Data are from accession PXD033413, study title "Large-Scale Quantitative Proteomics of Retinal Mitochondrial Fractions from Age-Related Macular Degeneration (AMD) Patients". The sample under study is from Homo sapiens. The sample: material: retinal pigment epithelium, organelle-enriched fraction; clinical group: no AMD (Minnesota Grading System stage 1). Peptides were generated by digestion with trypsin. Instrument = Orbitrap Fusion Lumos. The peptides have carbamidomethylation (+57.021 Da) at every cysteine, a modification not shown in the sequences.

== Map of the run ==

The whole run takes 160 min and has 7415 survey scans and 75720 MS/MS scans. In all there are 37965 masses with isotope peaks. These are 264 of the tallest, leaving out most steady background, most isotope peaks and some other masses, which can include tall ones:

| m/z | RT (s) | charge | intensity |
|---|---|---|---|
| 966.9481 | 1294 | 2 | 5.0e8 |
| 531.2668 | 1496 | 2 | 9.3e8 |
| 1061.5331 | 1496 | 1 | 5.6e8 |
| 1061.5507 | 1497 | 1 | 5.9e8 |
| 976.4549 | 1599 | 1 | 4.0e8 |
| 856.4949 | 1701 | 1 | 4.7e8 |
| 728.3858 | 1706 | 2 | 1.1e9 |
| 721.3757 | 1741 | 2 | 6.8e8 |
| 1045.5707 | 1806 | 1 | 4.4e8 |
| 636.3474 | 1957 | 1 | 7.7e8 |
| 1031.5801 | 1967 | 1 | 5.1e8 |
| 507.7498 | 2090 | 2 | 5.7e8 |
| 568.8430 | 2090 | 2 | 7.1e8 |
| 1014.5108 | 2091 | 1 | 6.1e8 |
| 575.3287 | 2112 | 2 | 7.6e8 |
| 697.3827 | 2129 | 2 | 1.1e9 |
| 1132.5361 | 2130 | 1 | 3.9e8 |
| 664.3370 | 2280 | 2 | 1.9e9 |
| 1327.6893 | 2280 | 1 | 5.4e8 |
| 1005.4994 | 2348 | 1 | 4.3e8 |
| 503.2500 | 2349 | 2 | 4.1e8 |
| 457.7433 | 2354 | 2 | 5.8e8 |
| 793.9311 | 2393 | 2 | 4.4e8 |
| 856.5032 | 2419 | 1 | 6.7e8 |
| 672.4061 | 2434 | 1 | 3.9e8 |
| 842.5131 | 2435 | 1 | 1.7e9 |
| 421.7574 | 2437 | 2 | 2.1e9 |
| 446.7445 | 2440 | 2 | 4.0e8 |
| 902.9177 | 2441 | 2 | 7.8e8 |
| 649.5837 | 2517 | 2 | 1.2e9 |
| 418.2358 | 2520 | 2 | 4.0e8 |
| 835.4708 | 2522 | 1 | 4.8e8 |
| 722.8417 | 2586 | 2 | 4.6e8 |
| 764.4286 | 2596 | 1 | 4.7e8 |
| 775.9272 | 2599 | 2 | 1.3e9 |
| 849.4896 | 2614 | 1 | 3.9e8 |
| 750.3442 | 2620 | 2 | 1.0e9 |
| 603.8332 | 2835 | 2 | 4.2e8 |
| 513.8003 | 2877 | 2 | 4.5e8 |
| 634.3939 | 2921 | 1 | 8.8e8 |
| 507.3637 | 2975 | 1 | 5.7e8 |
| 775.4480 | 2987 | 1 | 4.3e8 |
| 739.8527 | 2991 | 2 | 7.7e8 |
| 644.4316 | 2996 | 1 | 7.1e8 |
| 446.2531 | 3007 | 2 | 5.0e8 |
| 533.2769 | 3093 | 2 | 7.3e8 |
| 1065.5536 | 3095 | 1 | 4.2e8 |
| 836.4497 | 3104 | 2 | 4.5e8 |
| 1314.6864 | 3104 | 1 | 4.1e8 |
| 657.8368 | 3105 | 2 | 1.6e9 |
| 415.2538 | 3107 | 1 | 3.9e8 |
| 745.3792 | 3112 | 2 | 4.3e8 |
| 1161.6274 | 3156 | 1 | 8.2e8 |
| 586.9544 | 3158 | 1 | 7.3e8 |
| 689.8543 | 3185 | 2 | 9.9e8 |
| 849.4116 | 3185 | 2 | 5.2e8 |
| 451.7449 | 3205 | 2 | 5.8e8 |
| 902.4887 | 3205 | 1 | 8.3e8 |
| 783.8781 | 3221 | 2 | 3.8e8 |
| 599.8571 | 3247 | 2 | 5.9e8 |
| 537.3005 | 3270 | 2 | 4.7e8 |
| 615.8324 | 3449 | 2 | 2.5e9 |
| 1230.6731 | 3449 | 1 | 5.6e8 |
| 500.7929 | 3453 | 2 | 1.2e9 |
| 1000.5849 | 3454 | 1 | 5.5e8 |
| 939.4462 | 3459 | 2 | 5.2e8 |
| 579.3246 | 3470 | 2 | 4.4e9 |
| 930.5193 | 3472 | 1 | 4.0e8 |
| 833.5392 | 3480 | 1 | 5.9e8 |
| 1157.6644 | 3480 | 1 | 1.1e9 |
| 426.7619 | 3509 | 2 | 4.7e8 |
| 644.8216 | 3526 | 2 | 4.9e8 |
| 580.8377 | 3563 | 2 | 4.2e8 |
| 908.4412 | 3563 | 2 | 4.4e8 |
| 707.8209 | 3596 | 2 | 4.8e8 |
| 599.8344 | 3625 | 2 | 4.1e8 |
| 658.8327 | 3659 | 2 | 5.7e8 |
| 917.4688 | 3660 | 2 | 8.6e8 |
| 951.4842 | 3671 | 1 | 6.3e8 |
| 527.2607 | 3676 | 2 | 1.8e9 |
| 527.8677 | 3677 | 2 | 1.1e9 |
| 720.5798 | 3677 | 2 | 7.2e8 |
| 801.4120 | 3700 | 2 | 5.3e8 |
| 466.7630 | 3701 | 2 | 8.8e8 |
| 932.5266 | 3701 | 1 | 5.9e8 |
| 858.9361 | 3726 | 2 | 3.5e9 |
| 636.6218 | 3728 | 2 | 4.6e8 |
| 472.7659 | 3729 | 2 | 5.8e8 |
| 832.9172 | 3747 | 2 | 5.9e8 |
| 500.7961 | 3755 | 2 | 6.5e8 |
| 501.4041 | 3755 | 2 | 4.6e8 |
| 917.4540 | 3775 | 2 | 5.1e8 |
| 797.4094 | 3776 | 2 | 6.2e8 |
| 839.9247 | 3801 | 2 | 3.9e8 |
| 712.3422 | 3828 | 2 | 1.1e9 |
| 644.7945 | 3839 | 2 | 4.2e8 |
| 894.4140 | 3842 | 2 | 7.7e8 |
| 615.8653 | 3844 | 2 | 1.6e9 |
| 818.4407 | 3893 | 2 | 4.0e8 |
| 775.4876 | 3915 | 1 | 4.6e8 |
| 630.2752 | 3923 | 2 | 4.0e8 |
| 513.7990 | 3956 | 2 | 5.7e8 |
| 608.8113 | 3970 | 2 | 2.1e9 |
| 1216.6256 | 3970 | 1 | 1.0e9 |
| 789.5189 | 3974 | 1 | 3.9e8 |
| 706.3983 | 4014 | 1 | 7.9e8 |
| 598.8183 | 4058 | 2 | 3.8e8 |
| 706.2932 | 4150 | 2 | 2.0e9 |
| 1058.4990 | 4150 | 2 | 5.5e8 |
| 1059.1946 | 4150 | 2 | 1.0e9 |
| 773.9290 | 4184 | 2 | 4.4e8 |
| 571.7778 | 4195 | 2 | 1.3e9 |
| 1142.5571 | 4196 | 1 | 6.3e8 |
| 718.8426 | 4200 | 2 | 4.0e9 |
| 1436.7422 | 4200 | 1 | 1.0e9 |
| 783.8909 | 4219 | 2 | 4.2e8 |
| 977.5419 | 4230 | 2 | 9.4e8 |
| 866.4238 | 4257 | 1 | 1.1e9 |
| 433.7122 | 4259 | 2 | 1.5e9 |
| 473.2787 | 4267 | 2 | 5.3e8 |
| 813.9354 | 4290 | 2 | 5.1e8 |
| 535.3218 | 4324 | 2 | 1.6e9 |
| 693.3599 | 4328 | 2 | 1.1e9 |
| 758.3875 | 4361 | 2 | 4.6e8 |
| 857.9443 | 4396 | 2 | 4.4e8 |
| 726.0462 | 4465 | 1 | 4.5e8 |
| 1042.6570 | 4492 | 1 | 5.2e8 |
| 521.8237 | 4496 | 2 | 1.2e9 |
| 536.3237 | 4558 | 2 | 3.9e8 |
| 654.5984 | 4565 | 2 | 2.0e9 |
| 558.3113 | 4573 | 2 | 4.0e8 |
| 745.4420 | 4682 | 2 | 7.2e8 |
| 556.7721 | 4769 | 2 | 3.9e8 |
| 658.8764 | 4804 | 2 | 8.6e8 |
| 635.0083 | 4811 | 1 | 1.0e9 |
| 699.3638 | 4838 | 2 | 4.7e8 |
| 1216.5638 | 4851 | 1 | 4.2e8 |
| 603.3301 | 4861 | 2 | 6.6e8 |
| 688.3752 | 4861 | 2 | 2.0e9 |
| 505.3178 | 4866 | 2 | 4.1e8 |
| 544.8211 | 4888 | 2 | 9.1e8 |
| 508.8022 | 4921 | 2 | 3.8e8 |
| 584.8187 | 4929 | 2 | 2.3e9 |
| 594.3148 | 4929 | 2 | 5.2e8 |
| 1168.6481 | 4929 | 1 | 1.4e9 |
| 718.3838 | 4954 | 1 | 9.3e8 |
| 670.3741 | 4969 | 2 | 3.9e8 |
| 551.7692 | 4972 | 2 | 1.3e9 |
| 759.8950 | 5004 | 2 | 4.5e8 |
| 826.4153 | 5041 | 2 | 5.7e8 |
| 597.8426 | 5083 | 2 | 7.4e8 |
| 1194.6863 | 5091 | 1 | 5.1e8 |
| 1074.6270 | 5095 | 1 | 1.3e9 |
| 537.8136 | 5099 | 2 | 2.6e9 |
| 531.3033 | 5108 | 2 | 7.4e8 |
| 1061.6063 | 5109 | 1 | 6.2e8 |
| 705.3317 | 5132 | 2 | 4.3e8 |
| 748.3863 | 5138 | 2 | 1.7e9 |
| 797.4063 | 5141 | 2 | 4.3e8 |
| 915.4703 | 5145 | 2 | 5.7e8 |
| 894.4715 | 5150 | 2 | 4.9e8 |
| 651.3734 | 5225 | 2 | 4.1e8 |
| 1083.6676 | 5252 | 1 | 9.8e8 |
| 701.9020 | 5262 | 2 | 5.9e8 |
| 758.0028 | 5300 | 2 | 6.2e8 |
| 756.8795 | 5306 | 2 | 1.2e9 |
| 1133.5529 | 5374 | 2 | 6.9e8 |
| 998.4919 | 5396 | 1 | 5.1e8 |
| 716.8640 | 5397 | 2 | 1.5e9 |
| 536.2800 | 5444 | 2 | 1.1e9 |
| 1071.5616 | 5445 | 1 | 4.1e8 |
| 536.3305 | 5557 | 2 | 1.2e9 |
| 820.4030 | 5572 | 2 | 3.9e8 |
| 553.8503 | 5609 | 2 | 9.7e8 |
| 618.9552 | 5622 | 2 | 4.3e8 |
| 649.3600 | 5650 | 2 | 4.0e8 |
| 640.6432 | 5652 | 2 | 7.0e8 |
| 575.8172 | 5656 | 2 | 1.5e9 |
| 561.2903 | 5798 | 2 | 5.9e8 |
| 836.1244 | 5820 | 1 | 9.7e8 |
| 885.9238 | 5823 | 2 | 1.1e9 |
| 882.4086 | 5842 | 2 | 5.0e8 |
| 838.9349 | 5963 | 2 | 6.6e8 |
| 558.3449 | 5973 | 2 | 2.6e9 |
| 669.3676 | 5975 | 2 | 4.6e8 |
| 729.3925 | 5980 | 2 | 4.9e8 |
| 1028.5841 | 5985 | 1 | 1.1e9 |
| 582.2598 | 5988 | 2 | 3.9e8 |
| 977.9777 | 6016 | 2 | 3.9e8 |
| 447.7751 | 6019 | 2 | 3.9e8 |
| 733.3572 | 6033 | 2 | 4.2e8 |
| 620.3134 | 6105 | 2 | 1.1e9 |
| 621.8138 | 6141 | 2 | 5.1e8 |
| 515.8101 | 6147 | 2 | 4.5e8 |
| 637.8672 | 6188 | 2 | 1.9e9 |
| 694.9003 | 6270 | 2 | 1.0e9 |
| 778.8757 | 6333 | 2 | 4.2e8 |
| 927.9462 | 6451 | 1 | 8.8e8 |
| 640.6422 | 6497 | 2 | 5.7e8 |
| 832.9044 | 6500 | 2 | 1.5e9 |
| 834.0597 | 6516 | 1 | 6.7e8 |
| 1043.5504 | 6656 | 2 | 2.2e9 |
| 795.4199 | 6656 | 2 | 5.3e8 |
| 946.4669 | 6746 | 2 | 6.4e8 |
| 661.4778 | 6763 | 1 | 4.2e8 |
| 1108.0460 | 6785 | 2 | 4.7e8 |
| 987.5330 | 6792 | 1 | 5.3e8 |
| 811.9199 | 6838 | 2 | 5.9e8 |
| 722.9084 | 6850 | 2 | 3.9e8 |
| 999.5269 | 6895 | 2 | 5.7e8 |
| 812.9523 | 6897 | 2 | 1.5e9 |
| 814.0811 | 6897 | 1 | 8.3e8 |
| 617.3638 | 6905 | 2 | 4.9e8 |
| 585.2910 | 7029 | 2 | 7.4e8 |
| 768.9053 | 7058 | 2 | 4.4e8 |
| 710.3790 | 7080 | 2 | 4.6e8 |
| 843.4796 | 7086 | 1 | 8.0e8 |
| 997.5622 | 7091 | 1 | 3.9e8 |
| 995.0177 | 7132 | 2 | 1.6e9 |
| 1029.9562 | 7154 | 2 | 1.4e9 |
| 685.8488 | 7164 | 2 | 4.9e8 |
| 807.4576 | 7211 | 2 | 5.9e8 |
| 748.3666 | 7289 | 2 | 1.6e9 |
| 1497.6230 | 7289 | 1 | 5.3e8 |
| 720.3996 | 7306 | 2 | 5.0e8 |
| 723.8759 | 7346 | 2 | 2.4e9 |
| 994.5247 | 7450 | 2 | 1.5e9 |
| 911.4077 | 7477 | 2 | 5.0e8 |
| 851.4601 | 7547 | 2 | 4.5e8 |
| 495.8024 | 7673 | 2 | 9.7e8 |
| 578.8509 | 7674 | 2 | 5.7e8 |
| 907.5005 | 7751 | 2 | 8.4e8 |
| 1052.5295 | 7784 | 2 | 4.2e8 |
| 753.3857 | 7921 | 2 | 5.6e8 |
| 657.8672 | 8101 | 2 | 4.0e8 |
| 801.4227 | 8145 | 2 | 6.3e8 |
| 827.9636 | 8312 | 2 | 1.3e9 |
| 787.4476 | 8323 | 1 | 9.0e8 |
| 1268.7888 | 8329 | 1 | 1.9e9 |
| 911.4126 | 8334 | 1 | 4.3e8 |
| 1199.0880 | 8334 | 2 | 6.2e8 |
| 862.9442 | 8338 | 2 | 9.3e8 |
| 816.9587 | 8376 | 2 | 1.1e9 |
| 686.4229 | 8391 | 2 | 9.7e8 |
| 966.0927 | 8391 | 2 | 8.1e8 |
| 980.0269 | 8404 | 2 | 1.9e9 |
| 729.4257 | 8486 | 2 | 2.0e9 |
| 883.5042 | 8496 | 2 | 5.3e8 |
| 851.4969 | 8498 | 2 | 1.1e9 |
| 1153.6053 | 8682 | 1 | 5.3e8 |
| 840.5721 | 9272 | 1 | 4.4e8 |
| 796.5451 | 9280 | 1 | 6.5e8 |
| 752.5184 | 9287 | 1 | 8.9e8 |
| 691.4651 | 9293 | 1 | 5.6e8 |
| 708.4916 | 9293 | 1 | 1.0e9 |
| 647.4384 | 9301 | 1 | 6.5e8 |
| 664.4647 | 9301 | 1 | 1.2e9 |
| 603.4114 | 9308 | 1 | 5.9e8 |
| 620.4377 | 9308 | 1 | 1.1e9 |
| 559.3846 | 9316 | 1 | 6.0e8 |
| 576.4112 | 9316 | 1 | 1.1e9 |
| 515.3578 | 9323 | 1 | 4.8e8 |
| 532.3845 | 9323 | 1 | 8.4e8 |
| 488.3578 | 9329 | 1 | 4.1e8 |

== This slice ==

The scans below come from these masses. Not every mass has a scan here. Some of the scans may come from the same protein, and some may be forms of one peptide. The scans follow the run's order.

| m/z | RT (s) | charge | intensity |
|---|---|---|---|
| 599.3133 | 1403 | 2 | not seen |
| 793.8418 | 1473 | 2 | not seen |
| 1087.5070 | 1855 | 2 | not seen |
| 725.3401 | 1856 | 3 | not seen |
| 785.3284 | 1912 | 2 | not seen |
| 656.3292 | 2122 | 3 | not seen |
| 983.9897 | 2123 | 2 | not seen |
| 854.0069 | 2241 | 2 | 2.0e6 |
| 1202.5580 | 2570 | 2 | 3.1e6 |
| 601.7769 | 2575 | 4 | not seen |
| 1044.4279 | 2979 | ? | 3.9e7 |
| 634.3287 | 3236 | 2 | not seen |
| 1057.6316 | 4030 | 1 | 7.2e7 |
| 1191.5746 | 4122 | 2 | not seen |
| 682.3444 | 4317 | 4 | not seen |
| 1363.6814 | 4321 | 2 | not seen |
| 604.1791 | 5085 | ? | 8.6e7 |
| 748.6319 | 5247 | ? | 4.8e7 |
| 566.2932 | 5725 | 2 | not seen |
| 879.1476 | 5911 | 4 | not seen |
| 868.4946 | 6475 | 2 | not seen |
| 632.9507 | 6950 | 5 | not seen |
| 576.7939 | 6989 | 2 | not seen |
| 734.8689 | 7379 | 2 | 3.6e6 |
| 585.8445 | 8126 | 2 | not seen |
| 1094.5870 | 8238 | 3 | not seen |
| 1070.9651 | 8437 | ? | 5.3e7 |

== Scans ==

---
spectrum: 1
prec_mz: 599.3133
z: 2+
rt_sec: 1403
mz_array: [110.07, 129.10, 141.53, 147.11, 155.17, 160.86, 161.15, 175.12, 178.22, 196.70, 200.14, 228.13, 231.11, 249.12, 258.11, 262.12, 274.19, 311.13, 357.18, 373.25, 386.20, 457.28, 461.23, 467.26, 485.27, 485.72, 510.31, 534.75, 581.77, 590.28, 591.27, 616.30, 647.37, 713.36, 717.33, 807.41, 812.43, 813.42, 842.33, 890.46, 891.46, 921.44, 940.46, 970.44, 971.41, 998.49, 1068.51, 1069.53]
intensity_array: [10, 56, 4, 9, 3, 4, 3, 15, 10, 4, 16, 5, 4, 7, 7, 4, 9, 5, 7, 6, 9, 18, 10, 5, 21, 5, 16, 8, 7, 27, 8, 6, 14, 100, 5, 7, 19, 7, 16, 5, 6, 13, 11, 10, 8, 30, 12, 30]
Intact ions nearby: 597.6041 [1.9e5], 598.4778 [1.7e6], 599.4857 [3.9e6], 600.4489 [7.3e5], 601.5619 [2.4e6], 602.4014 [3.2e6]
Possible identities: {"KAGEVPSPEAGR": "99%"}
Protein: Mitochondrial fission process protein 1 (MTFP1, Q9UDX5)
Ion assignments: 175.12 is y1, 200.14 is b2, 258.11 is AGE internal, 357.18 is AGEV internal, 386.20 is b4, 457.28 is a5, 467.26 is b5-H2O, 485.27 is b5, 616.30 is y6, 713.36 is y7, 812.43 is y8, 998.49 is y10, 1069.53 is y11

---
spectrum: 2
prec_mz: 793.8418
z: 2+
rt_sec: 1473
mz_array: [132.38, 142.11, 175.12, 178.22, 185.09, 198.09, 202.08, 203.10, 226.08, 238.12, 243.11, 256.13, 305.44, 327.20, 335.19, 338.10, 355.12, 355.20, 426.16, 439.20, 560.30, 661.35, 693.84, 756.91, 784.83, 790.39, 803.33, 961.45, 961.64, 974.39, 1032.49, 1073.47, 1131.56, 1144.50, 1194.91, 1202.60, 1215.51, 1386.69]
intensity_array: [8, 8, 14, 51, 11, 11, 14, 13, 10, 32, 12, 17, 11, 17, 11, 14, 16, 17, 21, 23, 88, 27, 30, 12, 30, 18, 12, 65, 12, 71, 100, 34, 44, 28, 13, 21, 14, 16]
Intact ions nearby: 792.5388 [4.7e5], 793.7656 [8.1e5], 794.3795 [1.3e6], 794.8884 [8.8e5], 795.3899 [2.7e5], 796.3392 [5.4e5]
Possible identities: {"QNEAAVGNCAEHMR": "99%"}
Protein: Coiled-coil-helix-coiled-coil-helix domain-containing protein 5 (CHCHD5, Q9BSY4)
Ion assignments: 175.12 is y1, 226.08 is b2-NH3, 243.11 is b2, 355.12 is b3-NH3, 426.16 is b4-NH3, 784.83 is precursor-H2O^2, 803.33 is y6, 974.39 is y8, 1073.47 is y9, 1144.50 is y10, 1215.51 is y11

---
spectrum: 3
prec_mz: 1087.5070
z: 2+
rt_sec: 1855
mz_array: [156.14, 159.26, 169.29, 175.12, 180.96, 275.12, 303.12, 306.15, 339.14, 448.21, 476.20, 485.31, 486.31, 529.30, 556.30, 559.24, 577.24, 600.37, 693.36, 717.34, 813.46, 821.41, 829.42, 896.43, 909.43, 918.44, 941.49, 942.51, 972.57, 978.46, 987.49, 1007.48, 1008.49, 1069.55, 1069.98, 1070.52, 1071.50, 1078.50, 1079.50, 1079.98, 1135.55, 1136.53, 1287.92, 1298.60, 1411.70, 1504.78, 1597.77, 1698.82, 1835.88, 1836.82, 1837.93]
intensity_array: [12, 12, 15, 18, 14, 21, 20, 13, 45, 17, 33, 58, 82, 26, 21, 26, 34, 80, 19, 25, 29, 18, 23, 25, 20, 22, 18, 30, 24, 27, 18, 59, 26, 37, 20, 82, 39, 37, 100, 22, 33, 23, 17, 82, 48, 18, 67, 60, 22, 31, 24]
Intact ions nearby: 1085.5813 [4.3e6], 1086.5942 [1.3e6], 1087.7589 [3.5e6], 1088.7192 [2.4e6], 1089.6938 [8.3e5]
Possible identities: {"NSHHTWLYQGEGAHHIMR": "99%"}
Protein: Transmembrane prolyl 4-hydroxylase (P4HTM, Q9NXG6)
Ion assignments: 175.12 is y1, 275.12 is HH internal, 306.15 is y2, 339.14 is b3, 448.21 is a4, 476.20 is b4, 556.30 is y4, 559.24 is b5-H2O, 577.24 is b5, 693.36 is y5, 821.41 is y7, 909.43 is y15-H2O^2, 918.44 is y15^2, 978.46 is y16-NH3^2, 1007.48 is y9, 1078.50 is precursor-H2O^2, 1135.55 is y10, 1298.60 is y11, 1411.70 is y12, 1597.77 is y13, 1698.82 is y14, 1835.88 is y15

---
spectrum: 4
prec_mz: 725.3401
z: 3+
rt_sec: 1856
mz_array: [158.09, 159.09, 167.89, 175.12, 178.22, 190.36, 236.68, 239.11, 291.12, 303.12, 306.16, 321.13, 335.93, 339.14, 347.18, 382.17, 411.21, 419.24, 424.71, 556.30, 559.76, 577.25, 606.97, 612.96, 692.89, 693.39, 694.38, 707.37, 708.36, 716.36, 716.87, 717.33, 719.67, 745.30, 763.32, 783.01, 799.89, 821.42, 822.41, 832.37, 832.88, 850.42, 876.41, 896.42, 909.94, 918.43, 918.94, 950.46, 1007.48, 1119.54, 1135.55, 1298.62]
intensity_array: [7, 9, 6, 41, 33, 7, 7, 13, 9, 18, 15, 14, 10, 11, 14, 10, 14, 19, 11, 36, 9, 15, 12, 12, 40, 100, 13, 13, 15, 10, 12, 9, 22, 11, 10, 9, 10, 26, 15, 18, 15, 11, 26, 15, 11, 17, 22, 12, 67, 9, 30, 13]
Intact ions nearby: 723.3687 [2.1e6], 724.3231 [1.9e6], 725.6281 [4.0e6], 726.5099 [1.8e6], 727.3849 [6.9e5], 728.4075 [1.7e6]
Same neutral mass as scan 3, in a different charge state and at about the same time. Shared peaks include that scan's y1, y2, y4, y7, y9, y10, y11 and y15^2.
Possible identities: {"NSHHTWLYQGEGAHHIMR": "99%"}
Protein: Transmembrane prolyl 4-hydroxylase (P4HTM, Q9NXG6)
Ion assignments: 158.09 is y1-NH3, 159.09 is immonium W, 175.12 is y1, 239.11 is HT internal, 306.16 is y2, 321.13 is b3-H2O, 339.14 is b3, 347.18 is y5^2, 382.17 is b6^2, 411.21 is y7^2, 419.24 is y3, 556.30 is y4, 559.76 is y10-NH3^2, 577.25 is b5, 719.67 is precursor-NH3^3, 763.32 is b6, 821.42 is y7, 876.41 is b7, 909.94 is y15-NH3^2, 918.43 is y15^2, 918.94 is y15^2+i, 950.46 is y8, 1007.48 is y9, 1135.55 is y10, 1298.62 is y11

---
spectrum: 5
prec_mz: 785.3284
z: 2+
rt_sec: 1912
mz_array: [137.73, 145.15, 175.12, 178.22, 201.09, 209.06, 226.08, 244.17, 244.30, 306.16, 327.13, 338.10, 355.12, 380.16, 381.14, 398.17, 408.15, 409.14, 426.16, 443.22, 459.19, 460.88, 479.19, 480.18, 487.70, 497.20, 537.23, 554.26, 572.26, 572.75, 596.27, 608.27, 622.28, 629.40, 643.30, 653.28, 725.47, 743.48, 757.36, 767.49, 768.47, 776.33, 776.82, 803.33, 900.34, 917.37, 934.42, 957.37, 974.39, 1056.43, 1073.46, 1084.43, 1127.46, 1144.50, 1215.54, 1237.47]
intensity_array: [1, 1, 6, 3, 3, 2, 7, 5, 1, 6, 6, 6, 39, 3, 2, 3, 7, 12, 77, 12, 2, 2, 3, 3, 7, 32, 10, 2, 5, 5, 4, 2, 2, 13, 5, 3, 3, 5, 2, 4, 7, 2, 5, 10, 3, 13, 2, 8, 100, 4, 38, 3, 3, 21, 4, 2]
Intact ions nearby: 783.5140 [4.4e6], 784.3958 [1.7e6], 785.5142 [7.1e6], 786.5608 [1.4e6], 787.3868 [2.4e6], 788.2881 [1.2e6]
Relative to scan 2, the neutral mass is about 17.03 Da lighter. Shared peaks include that scan's y1, y6, y8, y9, y10 and y11. Shifted by that mass: scan 2's b2 to 226.08.
Possible identities: {"(-17.03)-QNEAAVGNCAEHMR": "99%"}
Protein: Coiled-coil-helix-coiled-coil-helix domain-containing protein 5 (CHCHD5, Q9BSY4)
Ion assignments: 175.12 is y1, 201.09 is EA internal, 209.06 is b2-NH3, 226.08 is b2, 306.16 is y2, 327.13 is a3, 338.10 is b3-NH3, 355.12 is b3, 398.17 is a4, 408.15 is b4-H2O, 409.14 is b4-NH3, 426.16 is b4, 443.22 is y3, 459.19 is y7^2, 479.19 is b5-H2O, 487.70 is y8^2, 497.20 is b5, 537.23 is y9^2, 572.26 is y4, 572.75 is y10^2, 596.27 is b6, 608.27 is y11^2, 643.30 is y5, 776.33 is precursor-H2O^2, 776.82 is precursor-NH3^2, 803.33 is y6, 900.34 is y7-NH3, 917.37 is y7, 957.37 is y8-NH3, 974.39 is y8, 1056.43 is y9-NH3, 1073.46 is y9, 1144.50 is y10, 1215.54 is y11

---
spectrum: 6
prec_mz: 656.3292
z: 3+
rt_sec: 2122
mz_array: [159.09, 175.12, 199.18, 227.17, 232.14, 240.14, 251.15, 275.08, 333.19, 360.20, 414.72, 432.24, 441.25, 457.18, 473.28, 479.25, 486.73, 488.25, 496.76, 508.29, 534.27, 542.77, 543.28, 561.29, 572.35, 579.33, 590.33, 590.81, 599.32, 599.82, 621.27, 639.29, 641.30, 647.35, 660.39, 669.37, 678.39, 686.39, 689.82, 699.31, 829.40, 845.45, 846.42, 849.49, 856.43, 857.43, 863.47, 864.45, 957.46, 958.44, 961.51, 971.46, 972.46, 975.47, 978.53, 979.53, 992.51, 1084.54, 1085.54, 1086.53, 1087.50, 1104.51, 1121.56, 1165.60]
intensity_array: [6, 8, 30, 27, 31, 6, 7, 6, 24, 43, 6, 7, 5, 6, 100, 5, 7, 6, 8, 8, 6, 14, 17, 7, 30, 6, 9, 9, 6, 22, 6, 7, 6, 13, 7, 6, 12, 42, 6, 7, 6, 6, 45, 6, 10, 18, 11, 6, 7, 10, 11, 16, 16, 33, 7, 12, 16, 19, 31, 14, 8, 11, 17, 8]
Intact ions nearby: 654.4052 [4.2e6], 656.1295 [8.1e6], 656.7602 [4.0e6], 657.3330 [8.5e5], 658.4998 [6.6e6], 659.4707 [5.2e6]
Possible identities: {"EKLHAVNAEECNVLQGR": "99%"}
Protein: Enoyl-CoA delta isomerase 2 (ECI2, O75521)
Ion assignments: 175.12 is y1, 232.14 is y2, 240.14 is b2-H2O, 251.15 is LH internal, 275.08 is CN internal, 360.20 is y3, 432.24 is b8^2, 473.28 is y4, 488.25 is b9-NH3^2, 496.76 is b9^2, 508.29 is b4, 572.35 is y5, 579.33 is b5, 641.30 is b11^2, 660.39 is b6-H2O, 669.37 is y6-NH3, 678.39 is b6, 686.39 is y6, 829.40 is y7-NH3, 846.42 is y7, 863.47 is b8, 957.46 is y8-H2O, 958.44 is y8-NH3, 975.47 is y8, 992.51 is b9, 1104.51 is y9, 1121.56 is b10
Probably co-isolated: ILLDHEKEWK [z=2] - 227.17 is b2, 333.19 is y2, 590.33 is y4, 849.49 is b7, 856.43 is y6, 971.46 is y7, 978.53 is b8, 1084.54 is y8

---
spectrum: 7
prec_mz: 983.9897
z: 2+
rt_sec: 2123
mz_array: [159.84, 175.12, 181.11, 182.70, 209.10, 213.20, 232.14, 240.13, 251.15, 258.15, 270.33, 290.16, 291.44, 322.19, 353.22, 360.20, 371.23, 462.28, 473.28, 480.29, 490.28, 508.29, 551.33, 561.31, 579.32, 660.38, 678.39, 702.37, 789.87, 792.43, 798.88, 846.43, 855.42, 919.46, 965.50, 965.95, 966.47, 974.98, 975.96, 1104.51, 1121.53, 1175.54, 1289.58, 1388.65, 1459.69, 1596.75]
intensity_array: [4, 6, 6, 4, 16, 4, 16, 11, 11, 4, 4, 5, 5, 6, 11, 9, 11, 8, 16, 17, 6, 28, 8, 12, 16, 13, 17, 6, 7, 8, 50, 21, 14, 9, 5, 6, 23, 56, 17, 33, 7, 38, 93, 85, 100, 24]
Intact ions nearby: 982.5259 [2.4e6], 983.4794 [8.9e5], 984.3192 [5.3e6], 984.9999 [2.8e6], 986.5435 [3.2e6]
The same neutral mass as scan 6, at another charge and at about the same time. Shared peaks include that scan's b5, b6, y1, y2, y3, y4, y7 and y9.
Possible identities: {"EKLHAVNAEECNVLQGR": "99%"}
Protein: Enoyl-CoA delta isomerase 2 (ECI2, O75521)
Ion assignments: 175.12 is y1, 181.11 is HA-CO internal, 209.10 is HA internal, 232.14 is y2, 240.13 is b2-H2O, 251.15 is LH internal, 258.15 is b2, 322.19 is LHA internal, 353.22 is b3-H2O, 360.20 is y3, 371.23 is b3, 473.28 is y4, 480.29 is a4, 490.28 is b4-H2O, 508.29 is b4, 551.33 is a5, 561.31 is b5-H2O, 579.32 is b5, 660.38 is b6-H2O, 678.39 is b6, 789.87 is y14-H2O^2, 792.43 is b7, 798.88 is y14^2, 846.43 is y7, 855.42 is y15^2, 919.46 is y16^2, 974.98 is precursor-H2O^2, 1104.51 is y9, 1175.54 is y10, 1289.58 is y11, 1388.65 is y12, 1459.69 is y13, 1596.75 is y14

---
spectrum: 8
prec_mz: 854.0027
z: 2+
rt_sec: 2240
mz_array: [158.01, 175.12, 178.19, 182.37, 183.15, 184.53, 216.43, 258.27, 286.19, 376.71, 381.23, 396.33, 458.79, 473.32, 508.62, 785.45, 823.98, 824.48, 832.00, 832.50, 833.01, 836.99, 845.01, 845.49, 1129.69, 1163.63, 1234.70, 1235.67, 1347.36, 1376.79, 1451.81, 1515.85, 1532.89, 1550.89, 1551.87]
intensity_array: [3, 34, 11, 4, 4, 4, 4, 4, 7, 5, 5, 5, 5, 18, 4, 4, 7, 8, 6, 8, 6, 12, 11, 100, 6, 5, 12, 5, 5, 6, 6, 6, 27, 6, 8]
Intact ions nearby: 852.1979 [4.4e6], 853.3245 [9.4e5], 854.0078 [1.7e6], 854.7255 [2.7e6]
Possible identities: unassigned

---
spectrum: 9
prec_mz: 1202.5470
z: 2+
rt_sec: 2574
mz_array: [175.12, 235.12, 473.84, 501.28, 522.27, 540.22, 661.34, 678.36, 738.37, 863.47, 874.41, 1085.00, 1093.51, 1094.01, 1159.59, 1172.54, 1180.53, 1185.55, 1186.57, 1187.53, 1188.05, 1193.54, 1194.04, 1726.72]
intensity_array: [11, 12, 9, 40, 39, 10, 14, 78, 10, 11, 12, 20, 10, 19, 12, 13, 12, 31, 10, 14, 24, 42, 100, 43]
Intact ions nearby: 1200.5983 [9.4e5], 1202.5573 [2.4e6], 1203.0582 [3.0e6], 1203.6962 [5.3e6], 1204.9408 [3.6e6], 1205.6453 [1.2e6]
Possible identities: {"MSPHSLTCVTSSHWDRPYSR": "90%"}
Protein: Glycine dehydrogenase (decarboxylating), mitochondrial (GLDC, P23378)
Ion assignments: 175.12 is y1, 235.12 is PH internal, 522.27 is y4, 540.22 is b5, 661.34 is y5-NH3, 678.36 is y5, 1085.00 is y18-NH3^2, 1093.51 is y18^2, 1094.01 is y18^2+i, 1185.55 is y9-H2O, 1193.54 is precursor-H2O^2, 1194.04 is precursor-H2O^2+i, 1726.72 is b15

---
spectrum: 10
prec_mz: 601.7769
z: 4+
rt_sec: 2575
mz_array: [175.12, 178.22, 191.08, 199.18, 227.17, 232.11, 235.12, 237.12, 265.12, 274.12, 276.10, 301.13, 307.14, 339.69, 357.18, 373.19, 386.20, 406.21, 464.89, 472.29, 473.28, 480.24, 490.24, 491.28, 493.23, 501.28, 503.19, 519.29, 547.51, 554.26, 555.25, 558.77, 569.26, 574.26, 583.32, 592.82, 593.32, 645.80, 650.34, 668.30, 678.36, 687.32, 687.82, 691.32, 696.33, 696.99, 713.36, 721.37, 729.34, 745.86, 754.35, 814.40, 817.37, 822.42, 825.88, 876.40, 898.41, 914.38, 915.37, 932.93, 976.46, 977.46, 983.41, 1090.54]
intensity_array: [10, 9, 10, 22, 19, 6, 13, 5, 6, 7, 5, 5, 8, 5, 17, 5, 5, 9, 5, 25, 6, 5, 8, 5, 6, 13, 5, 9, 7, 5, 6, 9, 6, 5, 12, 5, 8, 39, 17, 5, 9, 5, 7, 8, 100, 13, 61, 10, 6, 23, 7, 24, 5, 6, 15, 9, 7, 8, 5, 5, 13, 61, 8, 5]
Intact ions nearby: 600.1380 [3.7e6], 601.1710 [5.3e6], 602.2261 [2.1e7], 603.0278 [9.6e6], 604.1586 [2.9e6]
Possible identities: {"MSPHSLTCVTSSHWDRPYSR": "99%"}
Protein: Glycine dehydrogenase (decarboxylating), mitochondrial (GLDC, P23378)
Ion assignments: 175.12 is y1, 191.08 is a2, 339.69 is y5^2, 490.24 is y7^2, 558.77 is y8^2, 645.80 is y10^2, 678.36 is y5, 687.32 is y11-H2O^2, 687.82 is y11-H2O^2+i, 696.33 is y11^2, 696.99 is y17^3, 729.34 is y18^3, 745.86 is y12^2, 754.35 is b7, 825.88 is y13^2, 876.40 is y14^2, 914.38 is b8, 932.93 is y15^2, 976.46 is y16^2
Probably co-isolated: ILYTPDSPAAR [z=2] - 227.17 is b2, 491.28 is b4, 501.28 is y5, 713.36 is y7, 814.40 is y8, 977.46 is y9

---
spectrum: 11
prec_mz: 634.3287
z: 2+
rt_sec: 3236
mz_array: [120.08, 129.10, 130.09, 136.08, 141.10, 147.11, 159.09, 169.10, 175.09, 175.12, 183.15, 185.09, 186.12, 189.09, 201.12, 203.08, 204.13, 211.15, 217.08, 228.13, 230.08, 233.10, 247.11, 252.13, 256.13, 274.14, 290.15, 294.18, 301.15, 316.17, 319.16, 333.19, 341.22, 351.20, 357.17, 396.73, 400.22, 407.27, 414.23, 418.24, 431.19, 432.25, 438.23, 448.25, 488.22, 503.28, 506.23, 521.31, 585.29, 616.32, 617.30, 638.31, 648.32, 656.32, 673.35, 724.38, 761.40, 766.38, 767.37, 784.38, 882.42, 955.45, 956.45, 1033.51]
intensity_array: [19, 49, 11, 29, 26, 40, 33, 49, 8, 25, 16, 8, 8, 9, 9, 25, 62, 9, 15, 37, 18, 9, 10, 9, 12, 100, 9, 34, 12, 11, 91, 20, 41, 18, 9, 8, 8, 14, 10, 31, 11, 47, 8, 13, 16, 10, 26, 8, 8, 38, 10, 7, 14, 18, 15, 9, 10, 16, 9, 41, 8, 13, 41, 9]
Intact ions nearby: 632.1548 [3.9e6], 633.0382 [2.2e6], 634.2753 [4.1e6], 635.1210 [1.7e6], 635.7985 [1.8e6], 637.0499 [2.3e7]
Possible identities: {"SPATVEAQPLPAS": "99%"}
Protein: Coiled-coil-helix-coiled-coil-helix domain-containing protein 5 (CHCHD5, Q9BSY4)
Ion assignments: 185.09 is b2, 228.13 is a3, 256.13 is b3, 274.14 is y3, 357.17 is b4, 438.23 is b5-H2O, 585.29 is b6, 638.31 is b7-H2O, 656.32 is b7, 766.38 is b8-H2O, 767.37 is b8-NH3, 784.38 is b8

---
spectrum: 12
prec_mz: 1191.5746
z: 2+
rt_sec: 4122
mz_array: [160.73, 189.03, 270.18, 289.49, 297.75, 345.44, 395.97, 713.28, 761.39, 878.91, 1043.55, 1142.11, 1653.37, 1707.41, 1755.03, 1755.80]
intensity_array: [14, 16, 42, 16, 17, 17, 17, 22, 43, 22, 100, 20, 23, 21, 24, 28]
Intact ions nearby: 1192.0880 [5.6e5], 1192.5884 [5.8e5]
Possible identities: {"GVLLEDPEQGGEDPGKPSDAMLK": "60%"}
Protein: Phosphatase and actin regulator 4 (PHACTR4, Q8IZ21), if the peptide is right
Ion assignments: 270.18 is b3, 761.39 is y7, 1043.55 is y10, 1755.80 is y17

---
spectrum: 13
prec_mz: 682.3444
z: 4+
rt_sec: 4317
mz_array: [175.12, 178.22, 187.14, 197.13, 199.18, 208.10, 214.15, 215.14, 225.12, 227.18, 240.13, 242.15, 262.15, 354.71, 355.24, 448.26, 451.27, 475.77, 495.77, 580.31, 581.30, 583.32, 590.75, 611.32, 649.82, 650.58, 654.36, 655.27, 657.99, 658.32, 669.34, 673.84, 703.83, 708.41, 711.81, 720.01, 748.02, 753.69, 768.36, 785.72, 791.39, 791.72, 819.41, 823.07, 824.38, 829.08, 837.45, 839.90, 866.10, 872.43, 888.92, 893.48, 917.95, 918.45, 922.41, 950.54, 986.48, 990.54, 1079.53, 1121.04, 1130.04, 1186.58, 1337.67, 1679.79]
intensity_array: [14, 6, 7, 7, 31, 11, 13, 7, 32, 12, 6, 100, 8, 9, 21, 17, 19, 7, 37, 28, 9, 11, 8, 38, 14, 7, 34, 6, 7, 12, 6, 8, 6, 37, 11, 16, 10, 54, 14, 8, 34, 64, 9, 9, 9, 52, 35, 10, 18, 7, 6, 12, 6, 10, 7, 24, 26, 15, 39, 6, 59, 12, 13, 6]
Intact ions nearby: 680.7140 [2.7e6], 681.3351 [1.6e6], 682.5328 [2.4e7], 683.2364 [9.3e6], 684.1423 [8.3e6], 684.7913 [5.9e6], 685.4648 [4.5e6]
Possible identities: {"LQLLTGEHRPEDEEELEKELYR": "99%"}
Protein: Metaxin-1 (MTX1, Q13505)
Ion assignments: 175.12 is y1, 187.14 is LT-CO internal, 197.13 is LT-H2O internal, 199.18 is LL-CO internal, 214.15 is a2, 215.14 is LT internal, 225.12 is b2-NH3, 227.18 is LL internal, 242.15 is b2, 354.71 is y5^2, 355.24 is b3, 451.27 is y3, 475.77 is y7^2, 580.31 is y4, 657.99 is y15^3, 658.32 is y15^3+i, 669.34 is y10^2, 708.41 is y5, 720.01 is y17^3, 753.69 is y18^3, 791.39 is y19^3, 791.72 is y19^3+i, 829.08 is y20^3, 837.45 is y6, 839.90 is y13^2, 888.92 is b15^2, 917.95 is y14^2, 918.45 is y14^2+i, 950.54 is y7, 986.48 is y15^2, 1079.53 is y17^2, 1121.04 is y18-H2O^2, 1130.04 is y18^2, 1186.58 is y19^2, 1337.67 is y10

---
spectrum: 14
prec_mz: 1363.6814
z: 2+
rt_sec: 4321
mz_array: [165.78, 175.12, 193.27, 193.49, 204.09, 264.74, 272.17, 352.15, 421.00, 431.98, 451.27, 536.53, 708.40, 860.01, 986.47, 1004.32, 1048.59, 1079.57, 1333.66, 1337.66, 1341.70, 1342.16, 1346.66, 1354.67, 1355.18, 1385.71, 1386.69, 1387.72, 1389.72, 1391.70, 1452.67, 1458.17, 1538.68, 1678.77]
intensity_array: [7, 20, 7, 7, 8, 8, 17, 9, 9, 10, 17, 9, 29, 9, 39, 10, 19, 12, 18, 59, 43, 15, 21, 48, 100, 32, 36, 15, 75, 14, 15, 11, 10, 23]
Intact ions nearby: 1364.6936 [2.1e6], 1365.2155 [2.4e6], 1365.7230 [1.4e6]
Same neutral mass as scan 13, in a different charge state and at about the same time. Recurring here: scan 13's y1, y3, y5, y10 and y15^2.
Possible identities: {"LQLLTGEHRPEDEEELEKELYR": "90%"}
Protein: Metaxin-1 (MTX1, Q13505)
Ion assignments: 175.12 is y1, 451.27 is y3, 708.40 is y5, 986.47 is y15^2, 1048.59 is b9, 1079.57 is y8, 1337.66 is y10, 1354.67 is precursor-H2O^2, 1355.18 is precursor-NH3^2, 1389.72 is b12, 1452.67 is y11, 1678.77 is y13

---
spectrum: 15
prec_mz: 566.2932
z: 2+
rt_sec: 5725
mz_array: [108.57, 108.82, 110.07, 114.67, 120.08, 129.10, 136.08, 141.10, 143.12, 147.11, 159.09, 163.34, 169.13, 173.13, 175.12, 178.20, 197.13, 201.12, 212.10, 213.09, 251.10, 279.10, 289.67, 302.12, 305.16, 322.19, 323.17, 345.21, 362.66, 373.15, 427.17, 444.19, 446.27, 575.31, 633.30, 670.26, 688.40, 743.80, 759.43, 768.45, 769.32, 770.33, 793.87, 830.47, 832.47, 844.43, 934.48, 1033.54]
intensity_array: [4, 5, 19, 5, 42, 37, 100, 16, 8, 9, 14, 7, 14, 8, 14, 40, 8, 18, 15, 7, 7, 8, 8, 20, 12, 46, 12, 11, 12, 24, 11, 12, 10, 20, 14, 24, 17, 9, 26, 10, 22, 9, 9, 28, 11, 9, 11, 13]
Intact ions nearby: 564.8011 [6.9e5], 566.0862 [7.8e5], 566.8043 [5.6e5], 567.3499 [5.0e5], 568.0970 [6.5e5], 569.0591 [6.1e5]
Possible identities: {"(+42.01)-MQAALEVTAR": "99%"}
Protein: Coiled-coil-helix-coiled-coil-helix domain-containing protein 5 (CHCHD5, Q9BSY4)
Ion assignments: 175.12 is y1, 302.12 is b2, 373.15 is b3, 444.19 is b4, 446.27 is y4, 575.31 is y5, 688.40 is y6, 759.43 is y7, 830.47 is y8

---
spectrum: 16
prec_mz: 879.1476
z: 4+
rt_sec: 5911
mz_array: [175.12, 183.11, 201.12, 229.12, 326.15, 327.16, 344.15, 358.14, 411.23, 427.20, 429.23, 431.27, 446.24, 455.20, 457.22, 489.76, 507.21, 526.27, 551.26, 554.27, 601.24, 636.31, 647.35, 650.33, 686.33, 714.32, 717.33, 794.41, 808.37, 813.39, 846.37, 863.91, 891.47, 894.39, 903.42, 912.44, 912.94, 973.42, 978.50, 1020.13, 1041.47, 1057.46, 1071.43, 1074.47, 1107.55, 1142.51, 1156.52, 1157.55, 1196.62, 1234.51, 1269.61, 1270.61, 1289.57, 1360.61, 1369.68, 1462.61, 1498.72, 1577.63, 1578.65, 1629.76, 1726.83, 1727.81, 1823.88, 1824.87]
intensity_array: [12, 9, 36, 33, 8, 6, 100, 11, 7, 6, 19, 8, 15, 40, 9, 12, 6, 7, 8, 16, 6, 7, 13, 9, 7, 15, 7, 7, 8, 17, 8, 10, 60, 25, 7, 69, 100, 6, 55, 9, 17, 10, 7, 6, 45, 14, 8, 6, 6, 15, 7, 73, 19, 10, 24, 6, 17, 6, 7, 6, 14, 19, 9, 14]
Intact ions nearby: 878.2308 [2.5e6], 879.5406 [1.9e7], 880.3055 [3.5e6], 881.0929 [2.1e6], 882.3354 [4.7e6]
Possible identities: {"IDDIYGDQHLVCTCPPMEVYESPFSEQKR": "99%"}
Protein: Glycine dehydrogenase (decarboxylating), mitochondrial (GLDC, P23378)
Ion assignments: 175.12 is y1, 201.12 is a2, 229.12 is b2, 326.15 is PPM internal, 344.15 is b3, 358.14 is PME internal, 431.27 is y3, 446.24 is y7^2, 455.20 is PPME internal, 489.76 is y8^2, 507.21 is DDIY internal, 554.27 is PPMEV internal, 647.35 is y5, 717.33 is PPMEVY internal, 794.41 is y6, 863.91 is y14^2, 891.47 is y7, 894.39 is b15^2, 903.42 is y15-H2O^2, 912.44 is y15^2, 912.94 is y15^2+i, 978.50 is y8, 1057.46 is b9, 1107.55 is y9, 1269.61 is b11, 1270.61 is y10, 1369.68 is y11, 1498.72 is y12, 1629.76 is y13, 1726.83 is y14, 1823.88 is y15, 1824.87 is y15+i

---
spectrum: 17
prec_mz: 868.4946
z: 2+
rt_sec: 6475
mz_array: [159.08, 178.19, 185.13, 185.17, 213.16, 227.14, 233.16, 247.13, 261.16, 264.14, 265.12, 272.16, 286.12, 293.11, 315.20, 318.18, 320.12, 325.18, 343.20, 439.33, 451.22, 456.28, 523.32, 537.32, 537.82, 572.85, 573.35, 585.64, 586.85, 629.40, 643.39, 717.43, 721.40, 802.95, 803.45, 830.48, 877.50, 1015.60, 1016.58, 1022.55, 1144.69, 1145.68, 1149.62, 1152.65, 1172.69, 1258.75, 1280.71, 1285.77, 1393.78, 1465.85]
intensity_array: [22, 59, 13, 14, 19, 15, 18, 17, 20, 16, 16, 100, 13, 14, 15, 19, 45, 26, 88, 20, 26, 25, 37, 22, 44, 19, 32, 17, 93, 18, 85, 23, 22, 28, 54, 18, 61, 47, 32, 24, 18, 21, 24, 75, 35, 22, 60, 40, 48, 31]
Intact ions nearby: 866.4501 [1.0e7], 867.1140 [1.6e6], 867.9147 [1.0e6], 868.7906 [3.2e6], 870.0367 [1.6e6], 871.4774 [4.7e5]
Possible identities: {"SALALQHRPVVLFGDL": "99%"}
Protein: Epididymis-specific alpha-mannosidase (MAN2B2, Q9Y2E5)
Ion assignments: 159.08 is b2, 185.13 is AL internal, 185.17 is VL-CO internal, 213.16 is VL internal, 247.13 is y2, 272.16 is b3, 315.20 is a4, 318.18 is LFG internal, 320.12 is FGD internal, 325.18 is b4-H2O, 343.20 is b4, 451.22 is y4, 456.28 is b5, 537.32 is b10^2, 586.85 is b11^2, 643.39 is b12^2, 721.40 is b7, 802.95 is b15^2, 803.45 is b15^2+i, 877.50 is b8, 1015.60 is y9, 1144.69 is a11, 1145.68 is a11+i, 1152.65 is y10, 1172.69 is b11, 1280.71 is y11, 1285.77 is b12, 1393.78 is y12

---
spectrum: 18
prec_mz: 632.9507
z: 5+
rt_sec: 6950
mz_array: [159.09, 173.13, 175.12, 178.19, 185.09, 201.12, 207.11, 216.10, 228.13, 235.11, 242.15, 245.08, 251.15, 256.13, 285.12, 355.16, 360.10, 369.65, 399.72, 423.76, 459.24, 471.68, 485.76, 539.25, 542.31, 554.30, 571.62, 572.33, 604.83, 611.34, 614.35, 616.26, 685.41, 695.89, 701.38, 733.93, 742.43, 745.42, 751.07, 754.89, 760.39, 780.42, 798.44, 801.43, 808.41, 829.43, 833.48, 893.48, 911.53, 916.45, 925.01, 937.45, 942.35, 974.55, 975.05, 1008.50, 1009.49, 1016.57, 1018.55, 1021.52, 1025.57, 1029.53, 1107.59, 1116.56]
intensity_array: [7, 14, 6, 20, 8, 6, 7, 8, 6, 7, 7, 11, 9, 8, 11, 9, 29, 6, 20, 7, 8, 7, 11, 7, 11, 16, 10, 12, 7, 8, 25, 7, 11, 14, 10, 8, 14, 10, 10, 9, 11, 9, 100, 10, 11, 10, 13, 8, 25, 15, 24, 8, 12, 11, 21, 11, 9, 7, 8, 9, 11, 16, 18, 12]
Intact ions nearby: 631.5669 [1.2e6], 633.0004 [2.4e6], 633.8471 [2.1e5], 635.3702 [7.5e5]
Possible identities: {"HLHAILGPMLLNRPLDGVTNSLPSPEQLK": "99%"}
Protein: 1-phosphatidylinositol 4,5-bisphosphate phosphodiesterase delta-1 (PLCD1, P51178)
Ion assignments: 251.15 is b2, 355.16 is PEQ internal, 399.72 is y7^2, 459.24 is b4, 485.76 is b9^2, 539.25 is PSPEQ internal, 542.31 is b10^2, 572.33 is b5, 614.35 is y5, 685.41 is b6, 701.38 is y6, 733.93 is b13^2, 742.43 is b7, 780.42 is y7-H2O, 798.44 is y7, 911.53 is y8, 925.01 is b17^2, 974.55 is b18^2, 975.05 is b18^2+i, 1016.57 is b19-NH3^2

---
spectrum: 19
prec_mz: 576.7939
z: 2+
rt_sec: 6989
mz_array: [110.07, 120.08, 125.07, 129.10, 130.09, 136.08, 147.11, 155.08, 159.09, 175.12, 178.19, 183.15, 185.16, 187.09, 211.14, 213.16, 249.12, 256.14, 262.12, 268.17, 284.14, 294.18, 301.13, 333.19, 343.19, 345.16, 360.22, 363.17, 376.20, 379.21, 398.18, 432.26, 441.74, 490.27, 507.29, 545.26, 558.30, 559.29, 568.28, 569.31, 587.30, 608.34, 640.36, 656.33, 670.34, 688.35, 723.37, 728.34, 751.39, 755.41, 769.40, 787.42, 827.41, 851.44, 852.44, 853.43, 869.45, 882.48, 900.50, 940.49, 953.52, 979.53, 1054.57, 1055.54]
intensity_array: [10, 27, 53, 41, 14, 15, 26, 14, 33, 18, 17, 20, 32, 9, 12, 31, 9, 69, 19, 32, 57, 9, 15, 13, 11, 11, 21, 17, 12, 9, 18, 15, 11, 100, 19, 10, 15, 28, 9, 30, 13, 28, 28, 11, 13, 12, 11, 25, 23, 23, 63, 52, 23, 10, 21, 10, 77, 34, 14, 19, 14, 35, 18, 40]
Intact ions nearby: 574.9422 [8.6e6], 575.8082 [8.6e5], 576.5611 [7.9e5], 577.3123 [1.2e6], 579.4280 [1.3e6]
Possible identities: {"PWNFTFNVK": "99%"}
Protein: Protein 4.1 (EPB41, P11171)
Ion assignments: 120.08 is immonium F, 129.10 is y1-H2O, 130.09 is y1-NH3, 147.11 is y1, 159.09 is immonium W, 256.14 is a2, 284.14 is b2, 343.19 is y3-NH3, 345.16 is NFT-H2O internal, 360.22 is y3, 363.17 is NFT internal, 398.18 is b3, 490.27 is y4-NH3, 507.29 is y4, 545.26 is b4, 568.28 is precursor-NH3^2, 608.34 is y5, 755.41 is y6, 851.44 is y7-H2O, 869.45 is y7, 1055.54 is y8

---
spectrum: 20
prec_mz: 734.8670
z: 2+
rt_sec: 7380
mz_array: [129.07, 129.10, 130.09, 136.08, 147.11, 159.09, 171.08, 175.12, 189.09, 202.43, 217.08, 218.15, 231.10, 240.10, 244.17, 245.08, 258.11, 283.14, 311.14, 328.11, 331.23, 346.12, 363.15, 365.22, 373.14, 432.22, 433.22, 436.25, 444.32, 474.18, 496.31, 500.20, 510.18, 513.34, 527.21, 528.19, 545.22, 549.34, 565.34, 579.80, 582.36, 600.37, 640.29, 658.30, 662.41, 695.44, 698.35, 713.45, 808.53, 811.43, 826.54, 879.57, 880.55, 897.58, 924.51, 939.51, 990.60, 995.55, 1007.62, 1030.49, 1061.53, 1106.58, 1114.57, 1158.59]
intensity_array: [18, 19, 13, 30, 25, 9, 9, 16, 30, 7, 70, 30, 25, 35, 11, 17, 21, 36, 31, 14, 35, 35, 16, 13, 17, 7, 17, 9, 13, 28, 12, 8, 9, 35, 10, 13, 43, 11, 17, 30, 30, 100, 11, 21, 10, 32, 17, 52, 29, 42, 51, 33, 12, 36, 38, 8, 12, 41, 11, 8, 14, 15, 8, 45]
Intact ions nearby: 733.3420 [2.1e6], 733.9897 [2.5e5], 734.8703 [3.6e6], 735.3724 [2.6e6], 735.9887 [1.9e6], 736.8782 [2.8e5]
Possible identities: {"TDEQALLSS(+79.97)ILAK": "95%"}
Protein: Ragulator complex protein LAMTOR1 (LAMTOR1, Q6IAA8)
Ion assignments: 129.10 is y1-H2O, 130.09 is y1-NH3, 147.11 is y1, 189.09 is a2, 217.08 is b2, 218.15 is y2, 240.10 is EQ-H2O internal, 245.08 is DE internal, 258.11 is EQ internal, 328.11 is b3-H2O, 331.23 is y3, 346.12 is b3, 373.14 is DEQ internal, 444.32 is y4, 474.18 is b4, 513.34 is y5-H3PO4, 527.21 is b5-H2O, 528.19 is b5-NH3, 545.22 is b5, 600.37 is y6-H3PO4, 640.29 is b6-H2O, 658.30 is b6, 698.35 is y6, 713.45 is y7-H3PO4, 811.43 is y7, 826.54 is y8-H3PO4, 897.58 is y9-H3PO4, 924.51 is y8, 995.55 is y9, 1106.58 is y10-NH3

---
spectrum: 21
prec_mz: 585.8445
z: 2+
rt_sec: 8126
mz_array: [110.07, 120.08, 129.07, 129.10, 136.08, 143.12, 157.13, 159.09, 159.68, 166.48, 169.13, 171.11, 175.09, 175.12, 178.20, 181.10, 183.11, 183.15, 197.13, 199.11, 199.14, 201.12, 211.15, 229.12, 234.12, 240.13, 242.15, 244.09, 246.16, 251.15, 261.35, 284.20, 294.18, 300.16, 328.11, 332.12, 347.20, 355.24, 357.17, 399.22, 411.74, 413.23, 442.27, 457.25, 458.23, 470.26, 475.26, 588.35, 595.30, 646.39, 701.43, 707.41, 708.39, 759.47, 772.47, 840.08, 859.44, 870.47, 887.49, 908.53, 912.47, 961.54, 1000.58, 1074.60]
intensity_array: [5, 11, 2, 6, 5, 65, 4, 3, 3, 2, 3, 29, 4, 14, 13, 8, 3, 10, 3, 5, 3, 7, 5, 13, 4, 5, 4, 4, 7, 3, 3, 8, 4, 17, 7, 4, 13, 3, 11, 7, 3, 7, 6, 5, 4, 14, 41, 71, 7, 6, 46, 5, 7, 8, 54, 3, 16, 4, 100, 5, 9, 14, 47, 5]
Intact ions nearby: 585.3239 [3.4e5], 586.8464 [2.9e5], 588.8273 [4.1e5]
Possible identities: {"GILDALLQTAR": "99%"}
Protein: Solute carrier family 25 member 35 (SLC25A35, Q3KQZ1)
Ion assignments: 143.12 is a2, 171.11 is b2, 175.12 is y1, 201.12 is LD-CO internal, 229.12 is LD internal, 242.15 is LQ internal, 246.16 is y2, 284.20 is b3, 300.16 is LDA internal, 347.20 is y3, 399.22 is b4, 442.27 is a5, 457.25 is y4-H2O, 458.23 is y4-NH3, 470.26 is b5, 475.26 is y4, 588.35 is y5, 701.43 is y6, 772.47 is y7, 870.47 is y8-NH3, 887.49 is y8, 1000.58 is y9

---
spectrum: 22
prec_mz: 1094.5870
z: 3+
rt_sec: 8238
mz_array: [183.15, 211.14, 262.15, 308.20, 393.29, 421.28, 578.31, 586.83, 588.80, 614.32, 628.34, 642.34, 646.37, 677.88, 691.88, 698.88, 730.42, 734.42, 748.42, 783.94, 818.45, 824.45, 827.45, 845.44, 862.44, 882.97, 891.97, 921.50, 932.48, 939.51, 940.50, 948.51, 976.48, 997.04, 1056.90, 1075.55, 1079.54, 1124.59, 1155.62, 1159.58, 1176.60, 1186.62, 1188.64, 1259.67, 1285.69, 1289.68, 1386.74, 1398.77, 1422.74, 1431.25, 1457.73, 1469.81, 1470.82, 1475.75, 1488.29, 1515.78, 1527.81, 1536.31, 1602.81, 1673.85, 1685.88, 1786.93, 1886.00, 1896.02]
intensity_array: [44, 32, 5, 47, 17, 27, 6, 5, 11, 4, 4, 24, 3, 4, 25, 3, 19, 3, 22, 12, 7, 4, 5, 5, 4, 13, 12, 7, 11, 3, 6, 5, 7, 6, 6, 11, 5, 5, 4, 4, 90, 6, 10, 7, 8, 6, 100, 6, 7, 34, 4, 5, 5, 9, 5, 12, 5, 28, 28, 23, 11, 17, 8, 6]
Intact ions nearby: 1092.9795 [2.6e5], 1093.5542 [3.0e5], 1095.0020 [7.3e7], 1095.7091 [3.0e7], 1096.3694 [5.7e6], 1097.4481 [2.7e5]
Possible identities: {"LPPLPSLTSQPHQVLASEPIPFSDLQQVSR": "99%"}
Protein: Ragulator complex protein LAMTOR1 (LAMTOR1, Q6IAA8)
Ion assignments: 183.15 is a2, 211.14 is b2, 262.15 is y2, 308.20 is b3, 393.29 is a4, 421.28 is b4, 588.80 is y10^2, 614.32 is PSLTSQ internal, 646.37 is PHQVLA internal, 698.88 is b13^2, 730.42 is y6, 748.42 is b14^2, 845.44 is y7, 932.48 is y8, 939.51 is b18-H2O^2, 948.51 is b18^2, 997.04 is b19^2, 1056.90 is y29^3, 1079.54 is y9, 1124.59 is y20^2, 1159.58 is y10-NH3, 1176.60 is y10, 1289.68 is y11, 1386.74 is y12, 1422.74 is y26-NH3^2, 1431.25 is y26^2, 1515.78 is y13, 1527.81 is y28-NH3^2, 1536.31 is y28^2, 1602.81 is y14, 1673.85 is y15, 1786.93 is y16, 1886.00 is y17, 1896.02 is b18

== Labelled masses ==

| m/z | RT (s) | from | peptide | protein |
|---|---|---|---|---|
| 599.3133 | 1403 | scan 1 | KAGEVPSPEAGR | MTFP1 |
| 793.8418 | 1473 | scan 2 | QNEAAVGNCAEHMR | CHCHD5 |
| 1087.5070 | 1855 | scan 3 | NSHHTWLYQGEGAHHIMR | P4HTM |
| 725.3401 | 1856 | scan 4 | NSHHTWLYQGEGAHHIMR | P4HTM |
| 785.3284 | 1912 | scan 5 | (-17.03)-QNEAAVGNCAEHMR | CHCHD5 |
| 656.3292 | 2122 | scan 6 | EKLHAVNAEECNVLQGR | ECI2 |
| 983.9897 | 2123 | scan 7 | EKLHAVNAEECNVLQGR | ECI2 |
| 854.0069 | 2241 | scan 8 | not assigned | - |
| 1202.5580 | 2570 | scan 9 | MSPHSLTCVTSSHWDRPYSR | GLDC |
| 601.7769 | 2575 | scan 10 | MSPHSLTCVTSSHWDRPYSR | GLDC |
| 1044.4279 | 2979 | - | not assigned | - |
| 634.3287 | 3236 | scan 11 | SPATVEAQPLPAS | CHCHD5 |
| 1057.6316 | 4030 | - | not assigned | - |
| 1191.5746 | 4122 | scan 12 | GVLLEDPEQGGEDPGKPSDAMLK (uncertain) | PHACTR4, if the peptide is right |
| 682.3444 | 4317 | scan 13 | LQLLTGEHRPEDEEELEKELYR | MTX1 |
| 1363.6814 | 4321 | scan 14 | LQLLTGEHRPEDEEELEKELYR | MTX1 |
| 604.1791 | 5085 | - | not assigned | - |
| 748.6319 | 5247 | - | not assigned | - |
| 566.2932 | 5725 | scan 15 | (+42.01)-MQAALEVTAR | CHCHD5 |
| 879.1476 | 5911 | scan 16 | IDDIYGDQHLVCTCPPMEVYESPFSEQKR | GLDC |
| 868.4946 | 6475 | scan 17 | SALALQHRPVVLFGDL | MAN2B2 |
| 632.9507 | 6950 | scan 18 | HLHAILGPMLLNRPLDGVTNSLPSPEQLK | PLCD1 |
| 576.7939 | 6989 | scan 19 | PWNFTFNVK | EPB41 |
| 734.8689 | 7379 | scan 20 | TDEQALLSS(+79.97)ILAK | LAMTOR1 |
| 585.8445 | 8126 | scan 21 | GILDALLQTAR | SLC25A35 |
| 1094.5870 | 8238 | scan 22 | LPPLPSLTSQPHQVLASEPIPFSDLQQVSR | LAMTOR1 |
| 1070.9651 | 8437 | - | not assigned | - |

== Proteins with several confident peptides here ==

- Scans 2, 5, 11 and 15: 3 peptides of Coiled-coil-helix-coiled-coil-helix domain-containing protein 5 (CHCHD5, Q9BSY4). These scans cover residues 1-10, 71-84 and 98-110 of its 110 residues.
- Scans 9, 10 and 16: 2 peptides of Glycine dehydrogenase (decarboxylating), mitochondrial (GLDC, P23378). These scans cover residues 947-966 and 989-1017 of its 1020 residues.
- Scans 20 and 22: 2 peptides of Ragulator complex protein LAMTOR1 (LAMTOR1, Q6IAA8). These scans cover residues 48-60 and 105-134 of its 161 residues.